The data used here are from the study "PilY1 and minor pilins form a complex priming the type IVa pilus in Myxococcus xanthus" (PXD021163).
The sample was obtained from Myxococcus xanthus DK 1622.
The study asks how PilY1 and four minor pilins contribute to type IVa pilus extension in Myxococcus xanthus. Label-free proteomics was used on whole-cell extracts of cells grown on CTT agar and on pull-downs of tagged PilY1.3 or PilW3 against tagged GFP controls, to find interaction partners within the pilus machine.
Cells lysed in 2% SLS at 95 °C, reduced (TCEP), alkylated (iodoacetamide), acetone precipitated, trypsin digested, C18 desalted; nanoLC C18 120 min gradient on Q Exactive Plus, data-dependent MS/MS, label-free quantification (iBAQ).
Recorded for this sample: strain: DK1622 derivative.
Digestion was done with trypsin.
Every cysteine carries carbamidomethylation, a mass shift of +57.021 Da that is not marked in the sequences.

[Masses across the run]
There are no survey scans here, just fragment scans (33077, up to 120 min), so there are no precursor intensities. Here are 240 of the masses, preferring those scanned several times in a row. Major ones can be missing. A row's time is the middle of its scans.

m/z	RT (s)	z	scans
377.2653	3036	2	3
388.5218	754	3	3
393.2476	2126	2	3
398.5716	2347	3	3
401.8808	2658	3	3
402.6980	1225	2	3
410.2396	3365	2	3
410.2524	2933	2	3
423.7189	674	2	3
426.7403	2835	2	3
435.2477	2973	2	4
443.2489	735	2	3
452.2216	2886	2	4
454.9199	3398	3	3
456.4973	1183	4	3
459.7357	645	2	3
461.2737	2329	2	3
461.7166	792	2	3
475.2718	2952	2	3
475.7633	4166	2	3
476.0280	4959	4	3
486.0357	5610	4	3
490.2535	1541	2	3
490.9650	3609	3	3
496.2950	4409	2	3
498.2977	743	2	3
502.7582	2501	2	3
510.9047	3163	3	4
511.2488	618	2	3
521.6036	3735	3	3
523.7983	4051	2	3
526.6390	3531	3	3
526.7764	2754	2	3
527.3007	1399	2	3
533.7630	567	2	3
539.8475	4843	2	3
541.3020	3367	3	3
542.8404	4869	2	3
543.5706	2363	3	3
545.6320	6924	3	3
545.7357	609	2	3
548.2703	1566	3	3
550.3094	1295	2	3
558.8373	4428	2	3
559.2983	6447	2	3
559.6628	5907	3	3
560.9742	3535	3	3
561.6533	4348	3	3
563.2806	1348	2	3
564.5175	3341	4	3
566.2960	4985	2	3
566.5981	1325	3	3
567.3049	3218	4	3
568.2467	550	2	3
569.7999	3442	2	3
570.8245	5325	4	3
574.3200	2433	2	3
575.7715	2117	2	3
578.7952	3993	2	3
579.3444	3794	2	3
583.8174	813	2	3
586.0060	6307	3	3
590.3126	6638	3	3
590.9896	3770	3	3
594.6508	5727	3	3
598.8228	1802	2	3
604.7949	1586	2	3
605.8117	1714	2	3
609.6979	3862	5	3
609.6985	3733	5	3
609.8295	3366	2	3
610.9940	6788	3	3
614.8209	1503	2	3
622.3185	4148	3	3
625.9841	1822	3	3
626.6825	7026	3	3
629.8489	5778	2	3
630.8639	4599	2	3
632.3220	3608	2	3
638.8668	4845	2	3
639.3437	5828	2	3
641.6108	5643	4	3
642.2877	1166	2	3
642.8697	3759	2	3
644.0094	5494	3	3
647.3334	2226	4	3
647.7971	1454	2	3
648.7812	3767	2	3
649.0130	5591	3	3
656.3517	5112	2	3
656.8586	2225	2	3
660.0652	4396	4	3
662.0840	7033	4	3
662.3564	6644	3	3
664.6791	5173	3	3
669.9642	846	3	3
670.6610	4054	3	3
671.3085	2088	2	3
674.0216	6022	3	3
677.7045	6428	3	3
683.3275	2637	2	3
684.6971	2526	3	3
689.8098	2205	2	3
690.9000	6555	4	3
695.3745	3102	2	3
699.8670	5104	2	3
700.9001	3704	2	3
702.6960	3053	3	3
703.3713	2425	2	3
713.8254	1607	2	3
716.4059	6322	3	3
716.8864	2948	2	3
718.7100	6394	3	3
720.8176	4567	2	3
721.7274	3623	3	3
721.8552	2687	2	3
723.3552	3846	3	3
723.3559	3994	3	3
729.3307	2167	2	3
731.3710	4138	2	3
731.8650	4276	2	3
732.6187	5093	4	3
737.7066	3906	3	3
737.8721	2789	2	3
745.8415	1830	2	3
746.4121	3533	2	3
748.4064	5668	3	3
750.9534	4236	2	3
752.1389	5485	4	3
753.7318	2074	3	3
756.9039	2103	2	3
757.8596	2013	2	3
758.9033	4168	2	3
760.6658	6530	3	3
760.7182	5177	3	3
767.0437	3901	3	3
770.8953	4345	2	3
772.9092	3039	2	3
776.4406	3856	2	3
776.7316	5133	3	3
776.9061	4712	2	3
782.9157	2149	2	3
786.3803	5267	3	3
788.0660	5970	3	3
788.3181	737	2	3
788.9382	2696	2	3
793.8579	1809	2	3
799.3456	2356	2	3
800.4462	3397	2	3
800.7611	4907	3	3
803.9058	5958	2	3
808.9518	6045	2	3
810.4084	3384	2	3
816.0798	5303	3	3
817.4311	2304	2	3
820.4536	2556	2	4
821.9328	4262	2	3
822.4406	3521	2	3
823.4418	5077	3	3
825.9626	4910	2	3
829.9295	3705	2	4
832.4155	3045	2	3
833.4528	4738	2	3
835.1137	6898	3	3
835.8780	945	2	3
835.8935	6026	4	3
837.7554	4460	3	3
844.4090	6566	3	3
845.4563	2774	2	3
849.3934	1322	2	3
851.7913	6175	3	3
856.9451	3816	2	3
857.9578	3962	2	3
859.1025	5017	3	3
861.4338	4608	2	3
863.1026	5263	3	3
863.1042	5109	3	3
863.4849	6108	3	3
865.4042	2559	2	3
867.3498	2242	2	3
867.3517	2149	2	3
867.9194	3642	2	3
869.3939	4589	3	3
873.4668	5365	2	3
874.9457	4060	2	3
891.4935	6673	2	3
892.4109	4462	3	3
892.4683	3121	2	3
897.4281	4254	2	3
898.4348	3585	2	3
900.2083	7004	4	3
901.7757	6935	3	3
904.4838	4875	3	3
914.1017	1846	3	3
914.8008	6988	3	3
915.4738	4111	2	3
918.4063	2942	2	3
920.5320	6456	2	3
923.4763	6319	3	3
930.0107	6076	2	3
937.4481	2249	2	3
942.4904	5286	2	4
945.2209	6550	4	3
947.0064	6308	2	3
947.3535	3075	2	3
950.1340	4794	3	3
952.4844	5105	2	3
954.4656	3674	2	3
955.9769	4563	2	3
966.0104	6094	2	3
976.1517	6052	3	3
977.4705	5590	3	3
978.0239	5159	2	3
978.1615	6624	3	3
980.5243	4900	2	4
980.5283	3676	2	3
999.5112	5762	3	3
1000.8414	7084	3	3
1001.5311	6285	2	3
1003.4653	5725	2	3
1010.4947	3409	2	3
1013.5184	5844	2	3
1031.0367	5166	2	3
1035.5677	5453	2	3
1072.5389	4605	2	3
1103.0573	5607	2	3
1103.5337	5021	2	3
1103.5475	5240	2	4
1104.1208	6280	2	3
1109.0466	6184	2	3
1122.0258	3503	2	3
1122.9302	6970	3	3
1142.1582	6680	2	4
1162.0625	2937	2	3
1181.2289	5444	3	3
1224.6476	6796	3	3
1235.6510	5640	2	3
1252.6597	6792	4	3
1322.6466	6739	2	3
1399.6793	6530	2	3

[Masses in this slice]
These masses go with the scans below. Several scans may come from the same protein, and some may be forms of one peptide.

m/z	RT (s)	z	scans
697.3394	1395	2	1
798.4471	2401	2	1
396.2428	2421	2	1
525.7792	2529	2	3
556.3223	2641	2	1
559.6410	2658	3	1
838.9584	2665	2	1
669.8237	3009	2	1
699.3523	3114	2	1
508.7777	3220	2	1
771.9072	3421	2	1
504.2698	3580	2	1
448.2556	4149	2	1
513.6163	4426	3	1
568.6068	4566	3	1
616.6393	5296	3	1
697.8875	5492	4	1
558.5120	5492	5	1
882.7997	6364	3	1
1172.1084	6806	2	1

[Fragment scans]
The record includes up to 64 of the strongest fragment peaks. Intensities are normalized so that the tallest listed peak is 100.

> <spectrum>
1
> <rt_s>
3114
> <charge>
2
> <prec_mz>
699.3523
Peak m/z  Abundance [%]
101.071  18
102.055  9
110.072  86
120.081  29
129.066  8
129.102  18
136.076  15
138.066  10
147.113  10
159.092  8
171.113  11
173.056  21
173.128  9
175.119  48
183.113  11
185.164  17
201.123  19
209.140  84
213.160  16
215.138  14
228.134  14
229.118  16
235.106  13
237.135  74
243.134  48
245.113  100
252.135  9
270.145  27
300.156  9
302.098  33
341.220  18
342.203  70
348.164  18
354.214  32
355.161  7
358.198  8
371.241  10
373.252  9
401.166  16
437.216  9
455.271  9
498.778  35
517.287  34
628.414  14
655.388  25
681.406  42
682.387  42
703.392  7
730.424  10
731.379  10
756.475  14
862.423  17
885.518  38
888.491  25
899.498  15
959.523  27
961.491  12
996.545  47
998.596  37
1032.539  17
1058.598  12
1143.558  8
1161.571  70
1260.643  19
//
Interpretation: HVEAVMVDGVWR (prob. 99%)
Assignments: 102.055 -> imm E | 110.072 -> imm H | 159.092 -> imm W | 175.119 -> y1 | 209.140 -> a2 | 237.135 -> b2 | 300.156 -> internal-VEA | 348.164 -> b3-H2O | 437.216 -> b4 | 517.287 -> y4 | 731.379 -> y6 | 862.423 -> y7 | 961.491 -> y8 | 1032.539 -> y9 | 1143.558 -> y10-H2O | 1161.571 -> y10 | 1260.643 -> y11
Likely interfering peptide: LVQVAGTGSLGQIR [z=2] - 213.160 -> b2 | 341.220 -> b3 | 730.424 -> y7 | 888.491 -> y9 | 959.523 -> y10 | 1058.598 -> y11

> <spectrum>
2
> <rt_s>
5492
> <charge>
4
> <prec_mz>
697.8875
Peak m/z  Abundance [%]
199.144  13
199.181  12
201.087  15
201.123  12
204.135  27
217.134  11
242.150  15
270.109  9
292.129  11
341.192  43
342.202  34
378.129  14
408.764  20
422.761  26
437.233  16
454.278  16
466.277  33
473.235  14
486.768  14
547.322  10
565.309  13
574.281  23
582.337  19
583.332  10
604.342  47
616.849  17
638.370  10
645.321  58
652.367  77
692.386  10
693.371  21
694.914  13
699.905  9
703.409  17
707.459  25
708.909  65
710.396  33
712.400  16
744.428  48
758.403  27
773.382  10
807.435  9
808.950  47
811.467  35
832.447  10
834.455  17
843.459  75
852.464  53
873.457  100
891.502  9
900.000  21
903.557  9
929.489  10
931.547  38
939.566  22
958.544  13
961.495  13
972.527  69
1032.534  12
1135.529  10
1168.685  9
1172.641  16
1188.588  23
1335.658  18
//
Interpretation: LQVRPLHSPFGALAESIVYQQLHGK (prob. 99%)
Assignments: 201.087 -> internal-AE | 201.123 -> internal-SI | 204.135 -> y2 | 242.150 -> b2 | 292.129 -> internal-YQ | 341.192 -> y3 | 422.761 -> b7++ | 437.233 -> y7++ | 454.278 -> y4 | 466.277 -> b8++ | 486.768 -> y8++ | 565.309 -> y5-NH3 | 582.337 -> y5 | 616.849 -> b11++ | 652.367 -> b12++ | 699.905 -> b13-H2O++ | 707.459 -> b6 | 708.909 -> b13++ | 710.396 -> y6 | 744.428 -> b14++ | 807.435 -> y15++ | 808.950 -> b15++ | 843.459 -> b16-H2O++ | 852.464 -> b16++ | 873.457 -> y7 | 900.000 -> b17-H2O++ | 903.557 -> a8 | 929.489 -> y17++ | 931.547 -> b8 | 958.544 -> b18++ | 972.527 -> y8 | 1032.534 -> y19-H2O++ | 1172.641 -> y10
Likely interfering peptide: KGLLDAGGVFDDFIATGGPDK [z=3] - 473.235 -> y5 | 574.281 -> y6 | 645.321 -> y7 | 712.400 -> b8 | 758.403 -> y8 | 811.467 -> b9 | 1135.529 -> y11 | 1188.588 -> b12 | 1335.658 -> b13

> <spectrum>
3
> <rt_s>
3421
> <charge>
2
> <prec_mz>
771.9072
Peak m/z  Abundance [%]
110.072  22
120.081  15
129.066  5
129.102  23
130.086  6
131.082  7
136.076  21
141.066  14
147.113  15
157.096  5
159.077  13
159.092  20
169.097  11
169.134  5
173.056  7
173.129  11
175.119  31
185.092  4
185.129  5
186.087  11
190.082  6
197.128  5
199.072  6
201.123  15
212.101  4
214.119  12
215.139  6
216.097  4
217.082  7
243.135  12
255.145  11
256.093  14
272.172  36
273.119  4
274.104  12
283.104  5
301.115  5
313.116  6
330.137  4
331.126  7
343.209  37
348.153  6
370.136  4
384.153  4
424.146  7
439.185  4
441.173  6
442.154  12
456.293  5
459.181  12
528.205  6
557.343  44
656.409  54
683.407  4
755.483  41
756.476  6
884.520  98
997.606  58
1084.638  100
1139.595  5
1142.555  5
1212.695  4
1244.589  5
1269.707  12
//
Interpretation: GTDGQSIEVVTLAPR (prob. 99%)
Assignments: 131.082 -> a2 | 141.066 -> b2-H2O | 159.077 -> b2 | 169.097 -> internal-AP | 173.056 -> internal-DG | 173.129 -> internal-SI-CO | 175.119 -> y1 | 185.129 -> internal-LA | 186.087 -> internal-GQ | 197.128 -> internal-TL-H2O | 199.072 -> internal-TD-H2O | 201.123 -> internal-SI | 215.139 -> internal-TL | 216.097 -> internal-QS | 217.082 -> internal-TD | 243.135 -> internal-IE | 255.145 -> y2-NH3 | 256.093 -> b3-H2O | 272.172 -> y2 | 273.119 -> internal-GQS | 274.104 -> b3 | 301.115 -> internal-DGQ | 313.116 -> b4-H2O | 331.126 -> b4 | 343.209 -> y3 | 441.173 -> b5-H2O | 442.154 -> b5-NH3 | 456.293 -> y4 | 459.181 -> b5 | 528.205 -> b6-H2O | 557.343 -> y5 | 656.409 -> y6 | 755.483 -> y7 | 884.520 -> y8 | 997.606 -> y9 | 1084.638 -> y10 | 1212.695 -> y11 | 1269.707 -> y12

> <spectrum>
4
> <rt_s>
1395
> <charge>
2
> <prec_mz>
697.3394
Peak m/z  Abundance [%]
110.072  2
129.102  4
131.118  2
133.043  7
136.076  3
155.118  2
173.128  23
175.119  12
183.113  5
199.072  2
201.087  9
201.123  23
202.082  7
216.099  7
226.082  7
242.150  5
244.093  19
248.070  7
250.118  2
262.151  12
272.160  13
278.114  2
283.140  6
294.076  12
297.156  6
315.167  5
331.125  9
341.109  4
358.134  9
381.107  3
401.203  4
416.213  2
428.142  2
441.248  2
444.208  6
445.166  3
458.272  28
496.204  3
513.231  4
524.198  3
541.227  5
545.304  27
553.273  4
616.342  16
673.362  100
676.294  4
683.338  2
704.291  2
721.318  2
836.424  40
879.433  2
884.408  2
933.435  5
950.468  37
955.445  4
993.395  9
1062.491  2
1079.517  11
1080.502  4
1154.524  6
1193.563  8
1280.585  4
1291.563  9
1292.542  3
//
Interpretation: LSNENYGASPVSR (prob. 99%)
Assignments: 136.076 -> imm Y | 173.128 -> a2 | 175.119 -> y1 | 183.113 -> b2-H2O | 201.123 -> b2 | 202.082 -> internal-SN | 216.099 -> internal-GAS | 226.082 -> internal-NE-H2O | 244.093 -> internal-NE | 250.118 -> internal-NY-CO | 262.151 -> y2 | 278.114 -> internal-NY | 297.156 -> b3-H2O | 315.167 -> b3 | 331.125 -> internal-SNE | 358.134 -> internal-NEN | 416.213 -> a4 | 441.248 -> y4-NH3 | 444.208 -> b4 | 445.166 -> internal-SNEN | 458.272 -> y4 | 541.227 -> b5-NH3 | 545.304 -> y5 | 616.342 -> y6 | 673.362 -> y7 | 704.291 -> b6-NH3 | 721.318 -> b6 | 836.424 -> y8 | 933.435 -> y9-NH3 | 950.468 -> y9 | 1062.491 -> y10-NH3 | 1079.517 -> y10 | 1193.563 -> y11 | 1280.585 -> y12

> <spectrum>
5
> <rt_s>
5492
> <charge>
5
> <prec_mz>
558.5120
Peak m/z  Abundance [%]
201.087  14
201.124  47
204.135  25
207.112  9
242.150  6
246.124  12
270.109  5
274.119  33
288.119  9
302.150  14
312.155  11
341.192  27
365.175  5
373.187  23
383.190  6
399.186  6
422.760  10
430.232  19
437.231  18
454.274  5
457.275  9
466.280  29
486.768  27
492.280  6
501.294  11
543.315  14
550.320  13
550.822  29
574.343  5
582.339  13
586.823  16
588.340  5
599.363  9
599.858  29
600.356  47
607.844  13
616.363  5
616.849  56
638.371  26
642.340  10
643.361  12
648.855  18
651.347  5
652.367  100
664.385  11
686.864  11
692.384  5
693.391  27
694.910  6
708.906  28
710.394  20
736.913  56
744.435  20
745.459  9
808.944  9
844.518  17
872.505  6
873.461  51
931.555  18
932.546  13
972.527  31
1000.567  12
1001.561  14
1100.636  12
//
Same neutral mass as scan 2, at another charge and at about the same time. The peaks in common include scan 2's y3, y4, y5, y6, y7, y7++, y8 and y8++.
Interpretation: LQVRPLHSPFGALAESIVYQQLHGK (prob. 99%)
Assignments: 201.087 -> internal-AE | 201.124 -> internal-SI | 204.135 -> y2 | 242.150 -> b2 | 270.109 -> internal-AES-H2O | 288.119 -> internal-AES | 302.150 -> internal-PFG | 341.192 -> y3 | 373.187 -> internal-PFGA | 422.760 -> b7++ | 437.231 -> y7++ | 454.274 -> y4 | 457.275 -> b8-H2O++ | 466.280 -> b8++ | 486.768 -> y8++ | 543.315 -> y9++ | 582.339 -> y5 | 586.823 -> y10++ | 588.340 -> b10++ | 607.844 -> b11-H2O++ | 616.849 -> b11++ | 642.340 -> y11-H2O++ | 643.361 -> b12-H2O++ | 651.347 -> y11++ | 652.367 -> b12++ | 686.864 -> y12++ | 708.906 -> b13++ | 710.394 -> y6 | 744.435 -> b14++ | 808.944 -> b15++ | 844.518 -> b7 | 873.461 -> y7 | 931.555 -> b8 | 972.527 -> y8

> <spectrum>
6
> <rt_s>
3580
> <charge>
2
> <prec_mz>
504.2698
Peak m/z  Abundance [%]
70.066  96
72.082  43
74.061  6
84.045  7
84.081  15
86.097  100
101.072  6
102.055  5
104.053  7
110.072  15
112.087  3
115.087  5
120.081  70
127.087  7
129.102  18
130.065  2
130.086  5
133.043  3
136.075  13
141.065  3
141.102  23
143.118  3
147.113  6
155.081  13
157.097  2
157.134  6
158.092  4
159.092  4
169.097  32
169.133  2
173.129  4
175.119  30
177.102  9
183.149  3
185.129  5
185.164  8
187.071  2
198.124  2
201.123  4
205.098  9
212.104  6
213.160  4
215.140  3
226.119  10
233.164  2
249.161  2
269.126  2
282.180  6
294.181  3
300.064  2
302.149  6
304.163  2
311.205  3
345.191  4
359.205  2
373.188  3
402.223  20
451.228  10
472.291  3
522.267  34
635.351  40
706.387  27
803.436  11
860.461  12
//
Interpretation: FGPALAFER (prob. 99%)
Assignments: 70.066 -> imm P | 84.045 -> imm E-H2O | 86.097 -> imm L/I | 102.055 -> imm E | 112.087 -> imm R-NH3 | 120.081 -> imm F | 127.087 -> internal-GP-CO | 141.102 -> internal-PA-CO | 155.081 -> internal-GP | 157.134 -> internal-AL-CO | 158.092 -> y1-NH3 | 169.097 -> internal-PA | 175.119 -> y1 | 177.102 -> a2 | 185.129 -> internal-AL | 205.098 -> b2 | 226.119 -> internal-GPA | 282.180 -> internal-PAL | 302.149 -> b3 | 304.163 -> y2 | 345.191 -> a4 | 373.188 -> b4 | 402.223 -> y7++ | 451.228 -> y3 | 522.267 -> y4 | 635.351 -> y5 | 706.387 -> y6 | 803.436 -> y7 | 860.461 -> y8

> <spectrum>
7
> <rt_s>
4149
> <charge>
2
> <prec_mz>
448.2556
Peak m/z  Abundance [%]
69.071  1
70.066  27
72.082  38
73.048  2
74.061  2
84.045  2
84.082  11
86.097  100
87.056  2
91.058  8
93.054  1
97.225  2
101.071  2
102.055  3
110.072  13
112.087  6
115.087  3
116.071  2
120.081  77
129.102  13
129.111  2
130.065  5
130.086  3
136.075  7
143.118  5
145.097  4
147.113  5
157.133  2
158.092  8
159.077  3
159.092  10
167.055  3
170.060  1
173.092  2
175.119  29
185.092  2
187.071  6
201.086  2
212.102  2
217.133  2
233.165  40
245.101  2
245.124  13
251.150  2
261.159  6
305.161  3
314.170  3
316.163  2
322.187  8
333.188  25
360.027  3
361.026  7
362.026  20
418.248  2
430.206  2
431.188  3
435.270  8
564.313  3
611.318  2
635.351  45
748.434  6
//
Interpretation: FIAELFR (prob. 99%)
Assignments: 84.045 -> imm E-H2O | 86.097 -> imm L/I | 102.055 -> imm E | 112.087 -> imm R-NH3 | 120.081 -> imm F | 158.092 -> y1-NH3 | 173.092 -> internal-AE-CO | 175.119 -> y1 | 201.086 -> internal-AE | 233.165 -> a2 | 261.159 -> b2 | 305.161 -> y2-NH3 | 314.170 -> internal-IAE | 322.187 -> y2 | 418.248 -> y3-NH3 | 435.270 -> y3 | 564.313 -> y4 | 635.351 -> y5 | 748.434 -> y6

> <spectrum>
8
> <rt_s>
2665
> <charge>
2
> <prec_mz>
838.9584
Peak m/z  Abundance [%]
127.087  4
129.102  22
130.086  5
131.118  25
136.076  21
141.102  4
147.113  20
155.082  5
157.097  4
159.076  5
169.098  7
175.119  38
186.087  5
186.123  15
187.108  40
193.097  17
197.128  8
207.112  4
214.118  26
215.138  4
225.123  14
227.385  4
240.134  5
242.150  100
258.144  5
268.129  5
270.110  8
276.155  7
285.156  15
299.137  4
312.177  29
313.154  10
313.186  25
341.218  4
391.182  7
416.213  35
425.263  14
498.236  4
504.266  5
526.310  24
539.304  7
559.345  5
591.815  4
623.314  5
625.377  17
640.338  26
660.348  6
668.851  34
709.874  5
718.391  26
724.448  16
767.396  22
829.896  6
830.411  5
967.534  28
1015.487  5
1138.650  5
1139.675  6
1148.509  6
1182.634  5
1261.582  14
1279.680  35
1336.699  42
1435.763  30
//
Interpretation: LQVGPSQQDVVTLHR (prob. 99%)
Assignments: 127.087 -> internal-GP-CO | 129.102 -> internal-VG-CO | 155.082 -> internal-GP | 157.097 -> internal-VG | 175.119 -> y1 | 197.128 -> internal-TL-H2O | 215.138 -> internal-TL | 225.123 -> b2-NH3 | 242.150 -> b2 | 285.156 -> internal-QVG | 312.177 -> y2 | 313.154 -> internal-PSQ | 341.218 -> b3 | 425.263 -> y3 | 526.310 -> y4 | 591.815 -> y10++ | 625.377 -> y5 | 640.338 -> y11++ | 660.348 -> y12-NH3++ | 668.851 -> y12++ | 709.874 -> y13-NH3++ | 718.391 -> y13++ | 724.448 -> y6 | 967.534 -> y8 | 1182.634 -> y10 | 1279.680 -> y11 | 1336.699 -> y12 | 1435.763 -> y13

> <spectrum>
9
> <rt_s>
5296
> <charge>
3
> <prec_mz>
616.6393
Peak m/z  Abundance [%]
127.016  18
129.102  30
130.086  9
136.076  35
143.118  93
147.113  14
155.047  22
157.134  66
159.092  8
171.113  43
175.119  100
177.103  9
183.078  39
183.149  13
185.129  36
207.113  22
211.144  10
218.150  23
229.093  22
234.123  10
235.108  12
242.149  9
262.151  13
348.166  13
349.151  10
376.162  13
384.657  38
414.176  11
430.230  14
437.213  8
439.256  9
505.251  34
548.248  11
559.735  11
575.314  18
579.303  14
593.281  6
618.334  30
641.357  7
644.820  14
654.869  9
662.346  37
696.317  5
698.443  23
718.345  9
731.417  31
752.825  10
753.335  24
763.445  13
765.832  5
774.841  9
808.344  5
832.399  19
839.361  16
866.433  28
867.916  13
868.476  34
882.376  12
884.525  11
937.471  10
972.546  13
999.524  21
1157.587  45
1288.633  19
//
Interpretation: LAGGNFMGTMHLLGWSR (prob. 99%)
Assignments: 157.134 -> a2 | 159.092 -> imm W | 175.119 -> y1 | 185.129 -> b2 | 229.093 -> internal-GGN | 242.149 -> b3 | 262.151 -> y2 | 376.162 -> internal-GGNF | 505.251 -> y4 | 579.303 -> y10++ | 618.334 -> y5 | 644.820 -> y11++ | 718.345 -> y12++ | 731.417 -> y6 | 832.399 -> y15++ | 867.916 -> y16++ | 868.476 -> y7 | 999.524 -> y8 | 1157.587 -> y10 | 1288.633 -> y11
Likely interfering peptide: IGAVHSVVFAGFSSEALR [z=3] - 171.113 -> b2 | 575.314 -> y5 | 662.346 -> y6 | 763.445 -> b8 | 866.433 -> y8 | 937.471 -> y9

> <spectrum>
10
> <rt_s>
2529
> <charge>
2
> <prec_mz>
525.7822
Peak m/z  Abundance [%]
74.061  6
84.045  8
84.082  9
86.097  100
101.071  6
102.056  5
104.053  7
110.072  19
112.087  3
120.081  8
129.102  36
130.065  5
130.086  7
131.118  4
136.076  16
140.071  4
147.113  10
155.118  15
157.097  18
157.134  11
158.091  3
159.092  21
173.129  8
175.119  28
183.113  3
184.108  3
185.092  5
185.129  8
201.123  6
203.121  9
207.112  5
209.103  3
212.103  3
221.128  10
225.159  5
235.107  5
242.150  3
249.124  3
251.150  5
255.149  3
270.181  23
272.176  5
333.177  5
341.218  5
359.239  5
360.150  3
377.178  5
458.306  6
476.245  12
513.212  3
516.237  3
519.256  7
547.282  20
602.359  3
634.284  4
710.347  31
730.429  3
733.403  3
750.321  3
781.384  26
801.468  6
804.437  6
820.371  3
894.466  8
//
Interpretation: GVLAYAVSDR (prob. 99%)
Assignments: 86.097 -> imm L/I | 112.087 -> imm R-NH3 | 129.102 -> a2 | 136.076 -> imm Y | 157.097 -> b2 | 157.134 -> internal-LA-CO | 158.091 -> y1-NH3 | 175.119 -> y1 | 185.129 -> internal-LA | 207.112 -> internal-AY-CO | 235.107 -> internal-AY | 270.181 -> b3 | 341.218 -> b4 | 360.150 -> y3-NH3 | 377.178 -> y3 | 476.245 -> y4 | 547.282 -> y5 | 710.347 -> y6 | 781.384 -> y7 | 894.466 -> y8

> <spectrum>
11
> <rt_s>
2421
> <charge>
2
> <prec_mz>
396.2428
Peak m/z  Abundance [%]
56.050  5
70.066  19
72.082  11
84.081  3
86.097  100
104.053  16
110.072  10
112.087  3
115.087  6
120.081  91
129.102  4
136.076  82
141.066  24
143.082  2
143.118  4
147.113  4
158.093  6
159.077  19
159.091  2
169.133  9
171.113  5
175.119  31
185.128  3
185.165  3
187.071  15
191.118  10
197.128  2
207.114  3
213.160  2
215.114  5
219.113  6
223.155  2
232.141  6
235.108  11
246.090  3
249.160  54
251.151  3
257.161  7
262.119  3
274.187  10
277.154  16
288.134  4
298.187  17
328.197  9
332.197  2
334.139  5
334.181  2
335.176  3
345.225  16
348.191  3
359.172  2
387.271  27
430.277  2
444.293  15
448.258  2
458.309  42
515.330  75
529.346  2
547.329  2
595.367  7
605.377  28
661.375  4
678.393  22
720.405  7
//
Interpretation: LYAVLGR (prob. 99%)
Assignments: 72.082 -> imm V | 86.097 -> imm L/I | 112.087 -> imm R-NH3 | 136.076 -> imm Y | 143.118 -> internal-AV-CO | 158.093 -> y1-NH3 | 171.113 -> internal-AV | 175.119 -> y1 | 185.165 -> internal-VL-CO | 207.114 -> internal-YA-CO | 213.160 -> internal-VL | 215.114 -> y2-NH3 | 232.141 -> y2 | 235.108 -> internal-YA | 249.160 -> a2 | 277.154 -> b2 | 328.197 -> y3-NH3 | 345.225 -> y3 | 348.191 -> b3 | 444.293 -> y4 | 515.330 -> y5 | 678.393 -> y6
Likely interfering peptide: ADFAIVR [z=2] - 187.071 -> b2 | 274.187 -> y2 | 334.139 -> b3 | 387.271 -> y3 | 458.309 -> y4 | 605.377 -> y5 | 720.405 -> y6

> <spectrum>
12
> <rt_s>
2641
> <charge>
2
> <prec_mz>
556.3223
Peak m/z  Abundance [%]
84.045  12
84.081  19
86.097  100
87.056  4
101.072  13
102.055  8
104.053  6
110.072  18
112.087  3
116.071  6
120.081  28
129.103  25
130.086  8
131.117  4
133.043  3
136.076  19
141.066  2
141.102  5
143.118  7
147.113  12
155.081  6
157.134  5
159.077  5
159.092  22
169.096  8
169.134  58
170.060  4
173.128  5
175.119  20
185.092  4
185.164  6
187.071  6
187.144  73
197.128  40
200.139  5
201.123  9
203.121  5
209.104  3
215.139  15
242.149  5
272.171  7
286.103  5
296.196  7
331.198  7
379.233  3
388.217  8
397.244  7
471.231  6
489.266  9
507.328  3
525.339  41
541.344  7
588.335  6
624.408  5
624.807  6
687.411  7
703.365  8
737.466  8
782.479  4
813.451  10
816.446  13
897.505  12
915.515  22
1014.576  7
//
Interpretation: TLDGTVPPLAK (prob. 95%)
Assignments: 84.081 -> imm K-NH3 | 86.097 -> imm L/I | 129.103 -> y1-H2O | 130.086 -> y1-NH3 | 147.113 -> y1 | 187.144 -> a2 | 197.128 -> b2-H2O | 200.139 -> y2-H2O | 201.123 -> y2-NH3 | 215.139 -> b2 | 379.233 -> internal-PPLA | 525.339 -> y5 | 624.408 -> y6 | 782.479 -> y8 | 897.505 -> y9
Likely interfering peptide: PVVLDVTGPSK [z=2] - 296.196 -> b3 | 331.198 -> y3 | 388.217 -> y4 | 489.266 -> y5 | 588.335 -> y6 | 703.365 -> y7 | 816.446 -> y8 | 915.515 -> y9 | 1014.576 -> y10

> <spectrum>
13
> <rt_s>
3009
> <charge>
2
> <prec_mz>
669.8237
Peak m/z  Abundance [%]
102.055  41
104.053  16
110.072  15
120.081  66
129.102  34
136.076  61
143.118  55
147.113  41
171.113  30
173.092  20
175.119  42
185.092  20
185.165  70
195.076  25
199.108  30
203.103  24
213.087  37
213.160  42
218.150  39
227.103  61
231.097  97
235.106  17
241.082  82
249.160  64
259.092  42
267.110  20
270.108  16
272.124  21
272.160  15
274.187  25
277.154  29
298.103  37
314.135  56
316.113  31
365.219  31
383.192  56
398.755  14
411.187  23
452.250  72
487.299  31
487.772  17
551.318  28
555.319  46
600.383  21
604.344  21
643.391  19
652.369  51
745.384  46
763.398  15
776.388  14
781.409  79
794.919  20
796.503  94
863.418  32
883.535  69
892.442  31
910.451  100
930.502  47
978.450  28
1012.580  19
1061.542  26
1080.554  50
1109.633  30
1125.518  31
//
Interpretation: EEGLEETVSFAK (prob. 99%)
Assignments: 102.055 -> a1 | 120.081 -> imm F | 129.102 -> y1-H2O | 147.113 -> y1 | 218.150 -> y2 | 231.097 -> a2 | 241.082 -> b2-H2O | 259.092 -> b2 | 298.103 -> b3-H2O | 316.113 -> b3 | 365.219 -> y3 | 411.187 -> b4-H2O | 452.250 -> y4 | 551.318 -> y5 | 652.369 -> y6 | 763.398 -> y7-H2O | 781.409 -> y7 | 892.442 -> y8-H2O | 910.451 -> y8 | 1080.554 -> y10

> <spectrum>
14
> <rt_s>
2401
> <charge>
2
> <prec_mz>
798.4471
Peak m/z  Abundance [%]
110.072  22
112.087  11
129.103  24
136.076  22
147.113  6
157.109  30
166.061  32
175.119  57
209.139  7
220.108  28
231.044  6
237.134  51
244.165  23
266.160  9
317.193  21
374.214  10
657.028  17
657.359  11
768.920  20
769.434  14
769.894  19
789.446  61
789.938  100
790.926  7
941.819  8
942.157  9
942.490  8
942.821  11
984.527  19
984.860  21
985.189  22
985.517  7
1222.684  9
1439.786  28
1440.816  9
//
Interpretation: RPLSVSPSVVAEQAR (prob. 60%)
Assignments: 112.087 -> imm R-NH3 | 157.109 -> y1-H2O | 175.119 -> y1 | 237.134 -> b2-NH3 | 374.214 -> y3 | 789.446 -> prec-H2O++ | 789.938 -> prec-NH3++ | 1222.684 -> b12 | 1439.786 -> y14

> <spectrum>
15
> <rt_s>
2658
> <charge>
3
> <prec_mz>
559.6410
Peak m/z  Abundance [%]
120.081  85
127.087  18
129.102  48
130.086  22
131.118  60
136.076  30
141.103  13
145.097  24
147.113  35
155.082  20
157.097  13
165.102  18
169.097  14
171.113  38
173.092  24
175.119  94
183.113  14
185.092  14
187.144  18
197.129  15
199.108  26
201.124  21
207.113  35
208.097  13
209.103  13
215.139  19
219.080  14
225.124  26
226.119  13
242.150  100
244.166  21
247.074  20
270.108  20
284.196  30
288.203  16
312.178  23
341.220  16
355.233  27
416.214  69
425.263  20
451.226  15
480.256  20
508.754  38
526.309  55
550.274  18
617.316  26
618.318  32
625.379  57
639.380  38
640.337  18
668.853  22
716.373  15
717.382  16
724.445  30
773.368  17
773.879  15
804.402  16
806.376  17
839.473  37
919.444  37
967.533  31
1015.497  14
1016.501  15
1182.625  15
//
The same neutral mass as scan 8, at another charge and at about the same time. Recurring here: that scan's y3, y4, y5, y6, y8, y10, y11++ and y12++.
Interpretation: LQVGPSQQDVVTLHR (prob. 99%)
Assignments: 175.119 -> y1 | 225.124 -> b2-NH3 | 242.150 -> b2 | 312.178 -> y2 | 341.220 -> b3 | 425.263 -> y3 | 526.309 -> y4 | 625.379 -> y5 | 640.337 -> y11++ | 668.853 -> y12++ | 724.445 -> y6 | 839.473 -> y7 | 967.533 -> y8 | 1182.625 -> y10

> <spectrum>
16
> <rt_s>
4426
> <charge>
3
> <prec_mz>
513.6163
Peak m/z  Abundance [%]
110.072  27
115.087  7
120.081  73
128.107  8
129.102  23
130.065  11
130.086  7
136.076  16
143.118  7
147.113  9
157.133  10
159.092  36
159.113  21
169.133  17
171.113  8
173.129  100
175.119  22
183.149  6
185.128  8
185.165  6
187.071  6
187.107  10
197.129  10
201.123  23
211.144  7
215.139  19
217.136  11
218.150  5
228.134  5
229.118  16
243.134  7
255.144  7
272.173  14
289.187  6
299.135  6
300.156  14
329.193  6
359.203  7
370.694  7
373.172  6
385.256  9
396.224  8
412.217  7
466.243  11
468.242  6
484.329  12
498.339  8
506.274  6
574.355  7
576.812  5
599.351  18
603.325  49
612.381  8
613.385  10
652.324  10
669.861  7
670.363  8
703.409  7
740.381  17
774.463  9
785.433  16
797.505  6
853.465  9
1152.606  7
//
Interpretation: TVSVGELLHPFPSR (prob. 95%)
Assignments: 110.072 -> imm H | 120.081 -> imm F | 159.113 -> internal-VS-CO | 173.129 -> a2 | 175.119 -> y1 | 187.071 -> internal-GE | 187.107 -> internal-VS | 201.123 -> b2 | 215.139 -> internal-EL-CO | 243.134 -> internal-EL | 300.156 -> internal-GEL | 359.203 -> y3 | 370.694 -> y6++ | 373.172 -> internal-SVGE | 506.274 -> y4 | 576.812 -> y10++ | 603.325 -> y5 | 669.861 -> y12++ | 670.363 -> y12++ M+1 | 740.381 -> y6 | 853.465 -> y7 | 1152.606 -> y10

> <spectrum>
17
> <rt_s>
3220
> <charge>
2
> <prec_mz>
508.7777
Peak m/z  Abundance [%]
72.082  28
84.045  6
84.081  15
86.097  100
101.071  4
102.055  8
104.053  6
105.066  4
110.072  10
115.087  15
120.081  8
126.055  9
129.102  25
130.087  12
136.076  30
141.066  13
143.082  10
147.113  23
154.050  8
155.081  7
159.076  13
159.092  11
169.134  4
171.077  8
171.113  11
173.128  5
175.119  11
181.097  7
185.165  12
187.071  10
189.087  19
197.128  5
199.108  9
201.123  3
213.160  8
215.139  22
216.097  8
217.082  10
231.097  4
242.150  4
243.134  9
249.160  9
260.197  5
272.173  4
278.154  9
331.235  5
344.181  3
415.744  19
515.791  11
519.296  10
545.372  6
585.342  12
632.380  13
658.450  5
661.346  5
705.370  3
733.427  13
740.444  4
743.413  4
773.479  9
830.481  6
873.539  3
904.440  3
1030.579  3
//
Interpretation: ADPTLGALMK (prob. 99%)
Assignments: 84.081 -> imm K-NH3 | 86.097 -> imm L/I | 104.053 -> imm M | 129.102 -> y1-H2O | 130.087 -> y1-NH3 | 147.113 -> y1 | 159.076 -> a2 | 187.071 -> b2 | 242.150 -> internal-LGA | 278.154 -> y2 | 415.744 -> y8++ | 519.296 -> y5 | 632.380 -> y6 | 733.427 -> y7 | 830.481 -> y8

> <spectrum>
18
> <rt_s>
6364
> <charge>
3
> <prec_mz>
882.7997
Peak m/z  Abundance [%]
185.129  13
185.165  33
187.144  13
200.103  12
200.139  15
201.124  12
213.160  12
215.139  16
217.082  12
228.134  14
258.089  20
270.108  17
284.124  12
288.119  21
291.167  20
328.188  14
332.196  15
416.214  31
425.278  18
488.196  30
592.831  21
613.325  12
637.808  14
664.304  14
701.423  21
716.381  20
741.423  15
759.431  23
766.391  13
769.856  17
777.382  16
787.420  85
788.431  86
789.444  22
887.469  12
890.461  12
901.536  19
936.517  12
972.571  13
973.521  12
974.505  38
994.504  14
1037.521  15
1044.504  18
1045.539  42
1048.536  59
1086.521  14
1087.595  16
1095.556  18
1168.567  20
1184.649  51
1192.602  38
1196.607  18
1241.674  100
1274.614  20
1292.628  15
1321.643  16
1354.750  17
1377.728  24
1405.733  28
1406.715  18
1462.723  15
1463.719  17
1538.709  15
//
Interpretation: FRGQVGAAPCFTIGPDALSGLAEALK (prob. 45%); or FRGQVGAAPCFTLGPDALSGLAEALK (prob. 45%)
Assignments (first sequence): 200.103 -> internal-GAA | 228.134 -> internal-VGA | 270.108 -> internal-GPD | 284.124 -> internal-PDA | 592.831 -> y12++ | 637.808 -> b12-H2O++ | 701.423 -> y7 | 716.381 -> b7 | 787.420 -> b8 | 901.536 -> y9 | 972.571 -> y10 | 1044.504 -> b10 | 1087.595 -> y11 | 1184.649 -> y12 | 1241.674 -> y13 | 1274.614 -> b12-H2O | 1292.628 -> b12 | 1354.750 -> y14 | 1462.723 -> b14 | 1463.719 -> b14 M+1

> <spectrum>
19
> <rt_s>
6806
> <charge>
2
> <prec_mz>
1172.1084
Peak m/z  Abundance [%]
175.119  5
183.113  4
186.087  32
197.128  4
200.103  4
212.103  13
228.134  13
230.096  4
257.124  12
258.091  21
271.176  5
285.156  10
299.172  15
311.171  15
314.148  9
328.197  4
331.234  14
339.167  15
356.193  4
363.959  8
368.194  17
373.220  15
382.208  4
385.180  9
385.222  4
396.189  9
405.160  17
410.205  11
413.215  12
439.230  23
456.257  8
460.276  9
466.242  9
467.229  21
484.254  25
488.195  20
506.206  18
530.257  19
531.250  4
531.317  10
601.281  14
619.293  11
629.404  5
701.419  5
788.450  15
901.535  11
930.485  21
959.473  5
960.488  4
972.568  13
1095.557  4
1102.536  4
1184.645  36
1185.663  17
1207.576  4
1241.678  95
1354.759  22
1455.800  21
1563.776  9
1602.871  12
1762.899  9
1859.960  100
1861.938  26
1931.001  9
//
Interpretation: GQVGAAPCFTIGPDALSGLAEALK (prob. 50%); or GQVGAAPCFTLGPDALSGLAEALK (prob. 50%)
Assignments (first sequence): 186.087 -> b2 | 200.103 -> internal-GAA | 228.134 -> internal-QV | 230.096 -> internal-PC-CO | 258.091 -> internal-PC | 285.156 -> b3 | 299.172 -> internal-VGAA | 331.234 -> y3 | 356.193 -> internal-QVGA | 385.222 -> a5 | 396.189 -> b5-NH3 | 405.160 -> internal-PCF | 413.215 -> b5 | 456.257 -> a6 | 460.276 -> y4 | 466.242 -> b6-H2O | 467.229 -> b6-NH3 | 484.254 -> b6 | 506.206 -> internal-PCFT | 531.317 -> y5 | 619.293 -> internal-PCFTI | 701.419 -> y7 | 788.450 -> y8 | 901.535 -> y9 | 930.485 -> y18++ | 972.568 -> y10 | 1102.536 -> b11 | 1184.645 -> y12 | 1241.678 -> y13 | 1354.759 -> y14 | 1455.800 -> y15 | 1602.871 -> y16 | 1762.899 -> y17 | 1859.960 -> y18 | 1931.001 -> y19

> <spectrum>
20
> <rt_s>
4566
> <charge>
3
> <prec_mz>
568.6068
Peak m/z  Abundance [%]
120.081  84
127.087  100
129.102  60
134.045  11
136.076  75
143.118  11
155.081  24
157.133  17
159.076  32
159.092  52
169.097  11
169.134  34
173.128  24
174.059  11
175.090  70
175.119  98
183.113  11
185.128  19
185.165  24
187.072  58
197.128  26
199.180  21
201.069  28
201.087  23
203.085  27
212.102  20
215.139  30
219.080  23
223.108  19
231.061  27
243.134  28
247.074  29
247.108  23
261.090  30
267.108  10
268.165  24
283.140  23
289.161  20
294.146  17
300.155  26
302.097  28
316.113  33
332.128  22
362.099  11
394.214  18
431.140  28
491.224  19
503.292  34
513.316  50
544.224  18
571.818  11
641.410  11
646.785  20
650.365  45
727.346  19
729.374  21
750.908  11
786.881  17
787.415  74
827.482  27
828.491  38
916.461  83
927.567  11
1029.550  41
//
Interpretation: MDDAELIEHFTQVR (prob. 99%)
Assignments: 120.081 -> imm F | 175.119 -> y1 | 219.080 -> a2 | 247.074 -> b2 | 302.097 -> internal-DDA | 316.113 -> internal-DAE | 362.099 -> b3 | 394.214 -> y6++ | 431.140 -> internal-DDAE | 503.292 -> y4 | 571.818 -> y9++ | 650.365 -> y5 | 729.374 -> y12++ | 786.881 -> y13++ | 787.415 -> y6 | 916.461 -> y7 | 1029.550 -> y8
Likely interfering peptide: AMELMEAVWKPAVAR [z=3] - 203.085 -> b2 | 332.128 -> b3 | 513.316 -> y5 | 641.410 -> y6 | 827.482 -> y7

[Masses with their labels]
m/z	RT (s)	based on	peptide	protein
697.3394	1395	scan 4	LSNENYGASPVSR	ssnA
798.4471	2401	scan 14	RPLSVSPSVVAEQAR (uncertain)	ssnA, if the peptide is right
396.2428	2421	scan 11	LYAVLGR	ssnA
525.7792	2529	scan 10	GVLAYAVSDR	ssnA
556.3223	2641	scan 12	TLDGTVPPLAK	DNA-3-methyladenine glycosylase II (Q1DC15)
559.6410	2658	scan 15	LQVGPSQQDVVTLHR	Lipoprotein (Q1D8A9)
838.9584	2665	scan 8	LQVGPSQQDVVTLHR	Lipoprotein (Q1D8A9)
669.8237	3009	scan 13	EEGLEETVSFAK	ssnA
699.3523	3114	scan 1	HVEAVMVDGVWR	ssnA
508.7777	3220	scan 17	ADPTLGALMK	DNA-3-methyladenine glycosylase II (Q1DC15)
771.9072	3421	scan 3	GTDGQSIEVVTLAPR	Lipoprotein (Q1D4R5)
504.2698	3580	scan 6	FGPALAFER	Lipoprotein (Q1D4R5)
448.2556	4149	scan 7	FIAELFR	Helicase (Q1D4G9)
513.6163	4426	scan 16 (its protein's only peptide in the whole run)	TVSVGELLHPFPSR	Cupin (A0AAE6FV74) (rests on one peptide)
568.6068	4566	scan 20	MDDAELIEHFTQVR	DNA-3-methyladenine glycosylase II (Q1DC15)
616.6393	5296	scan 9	LAGGNFMGTMHLLGWSR	Lipoprotein (Q1D8A9)
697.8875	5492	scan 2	LQVRPLHSPFGALAESIVYQQLHGK	DNA-3-methyladenine glycosylase II (Q1DC15)
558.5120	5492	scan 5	LQVRPLHSPFGALAESIVYQQLHGK	DNA-3-methyladenine glycosylase II (Q1DC15)
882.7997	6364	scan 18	FRGQVGAAPCFTIGPDALSGLAEALK (I or L uncertain)	ssnA
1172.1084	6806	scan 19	GQVGAAPCFTIGPDALSGLAEALK (I or L uncertain)	ssnA

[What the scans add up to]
- Scans 1, 4, 10, 11, 13, 18 and 19: 7 peptides of SsnA protein (ssnA, Q1CYT7). These scans cover residues 64-70, 147-156, 163-174, 180-205, 225-237 and 384-395 of its 430 residues. Scan 14 may belong here too.
- Scans 2, 5, 12, 17 and 20: 4 peptides of DNA-3-methyladenine glycosylase II (MXAN_1556, Q1DC15). These scans cover residues 26-35, 42-66, 118-128 and 132-145 of its 224 residues.
- Scans 3 and 6: 2 peptides of Lipoprotein (MXAN_4183, Q1D4R5). These scans cover residues 33-47 and 221-229 of its 255 residues.
- Scans 8, 9 and 15: 2 peptides of Lipoprotein (MXAN_2903, Q1D8A9). These scans cover residues 150-164 and 265-281 of its 545 residues.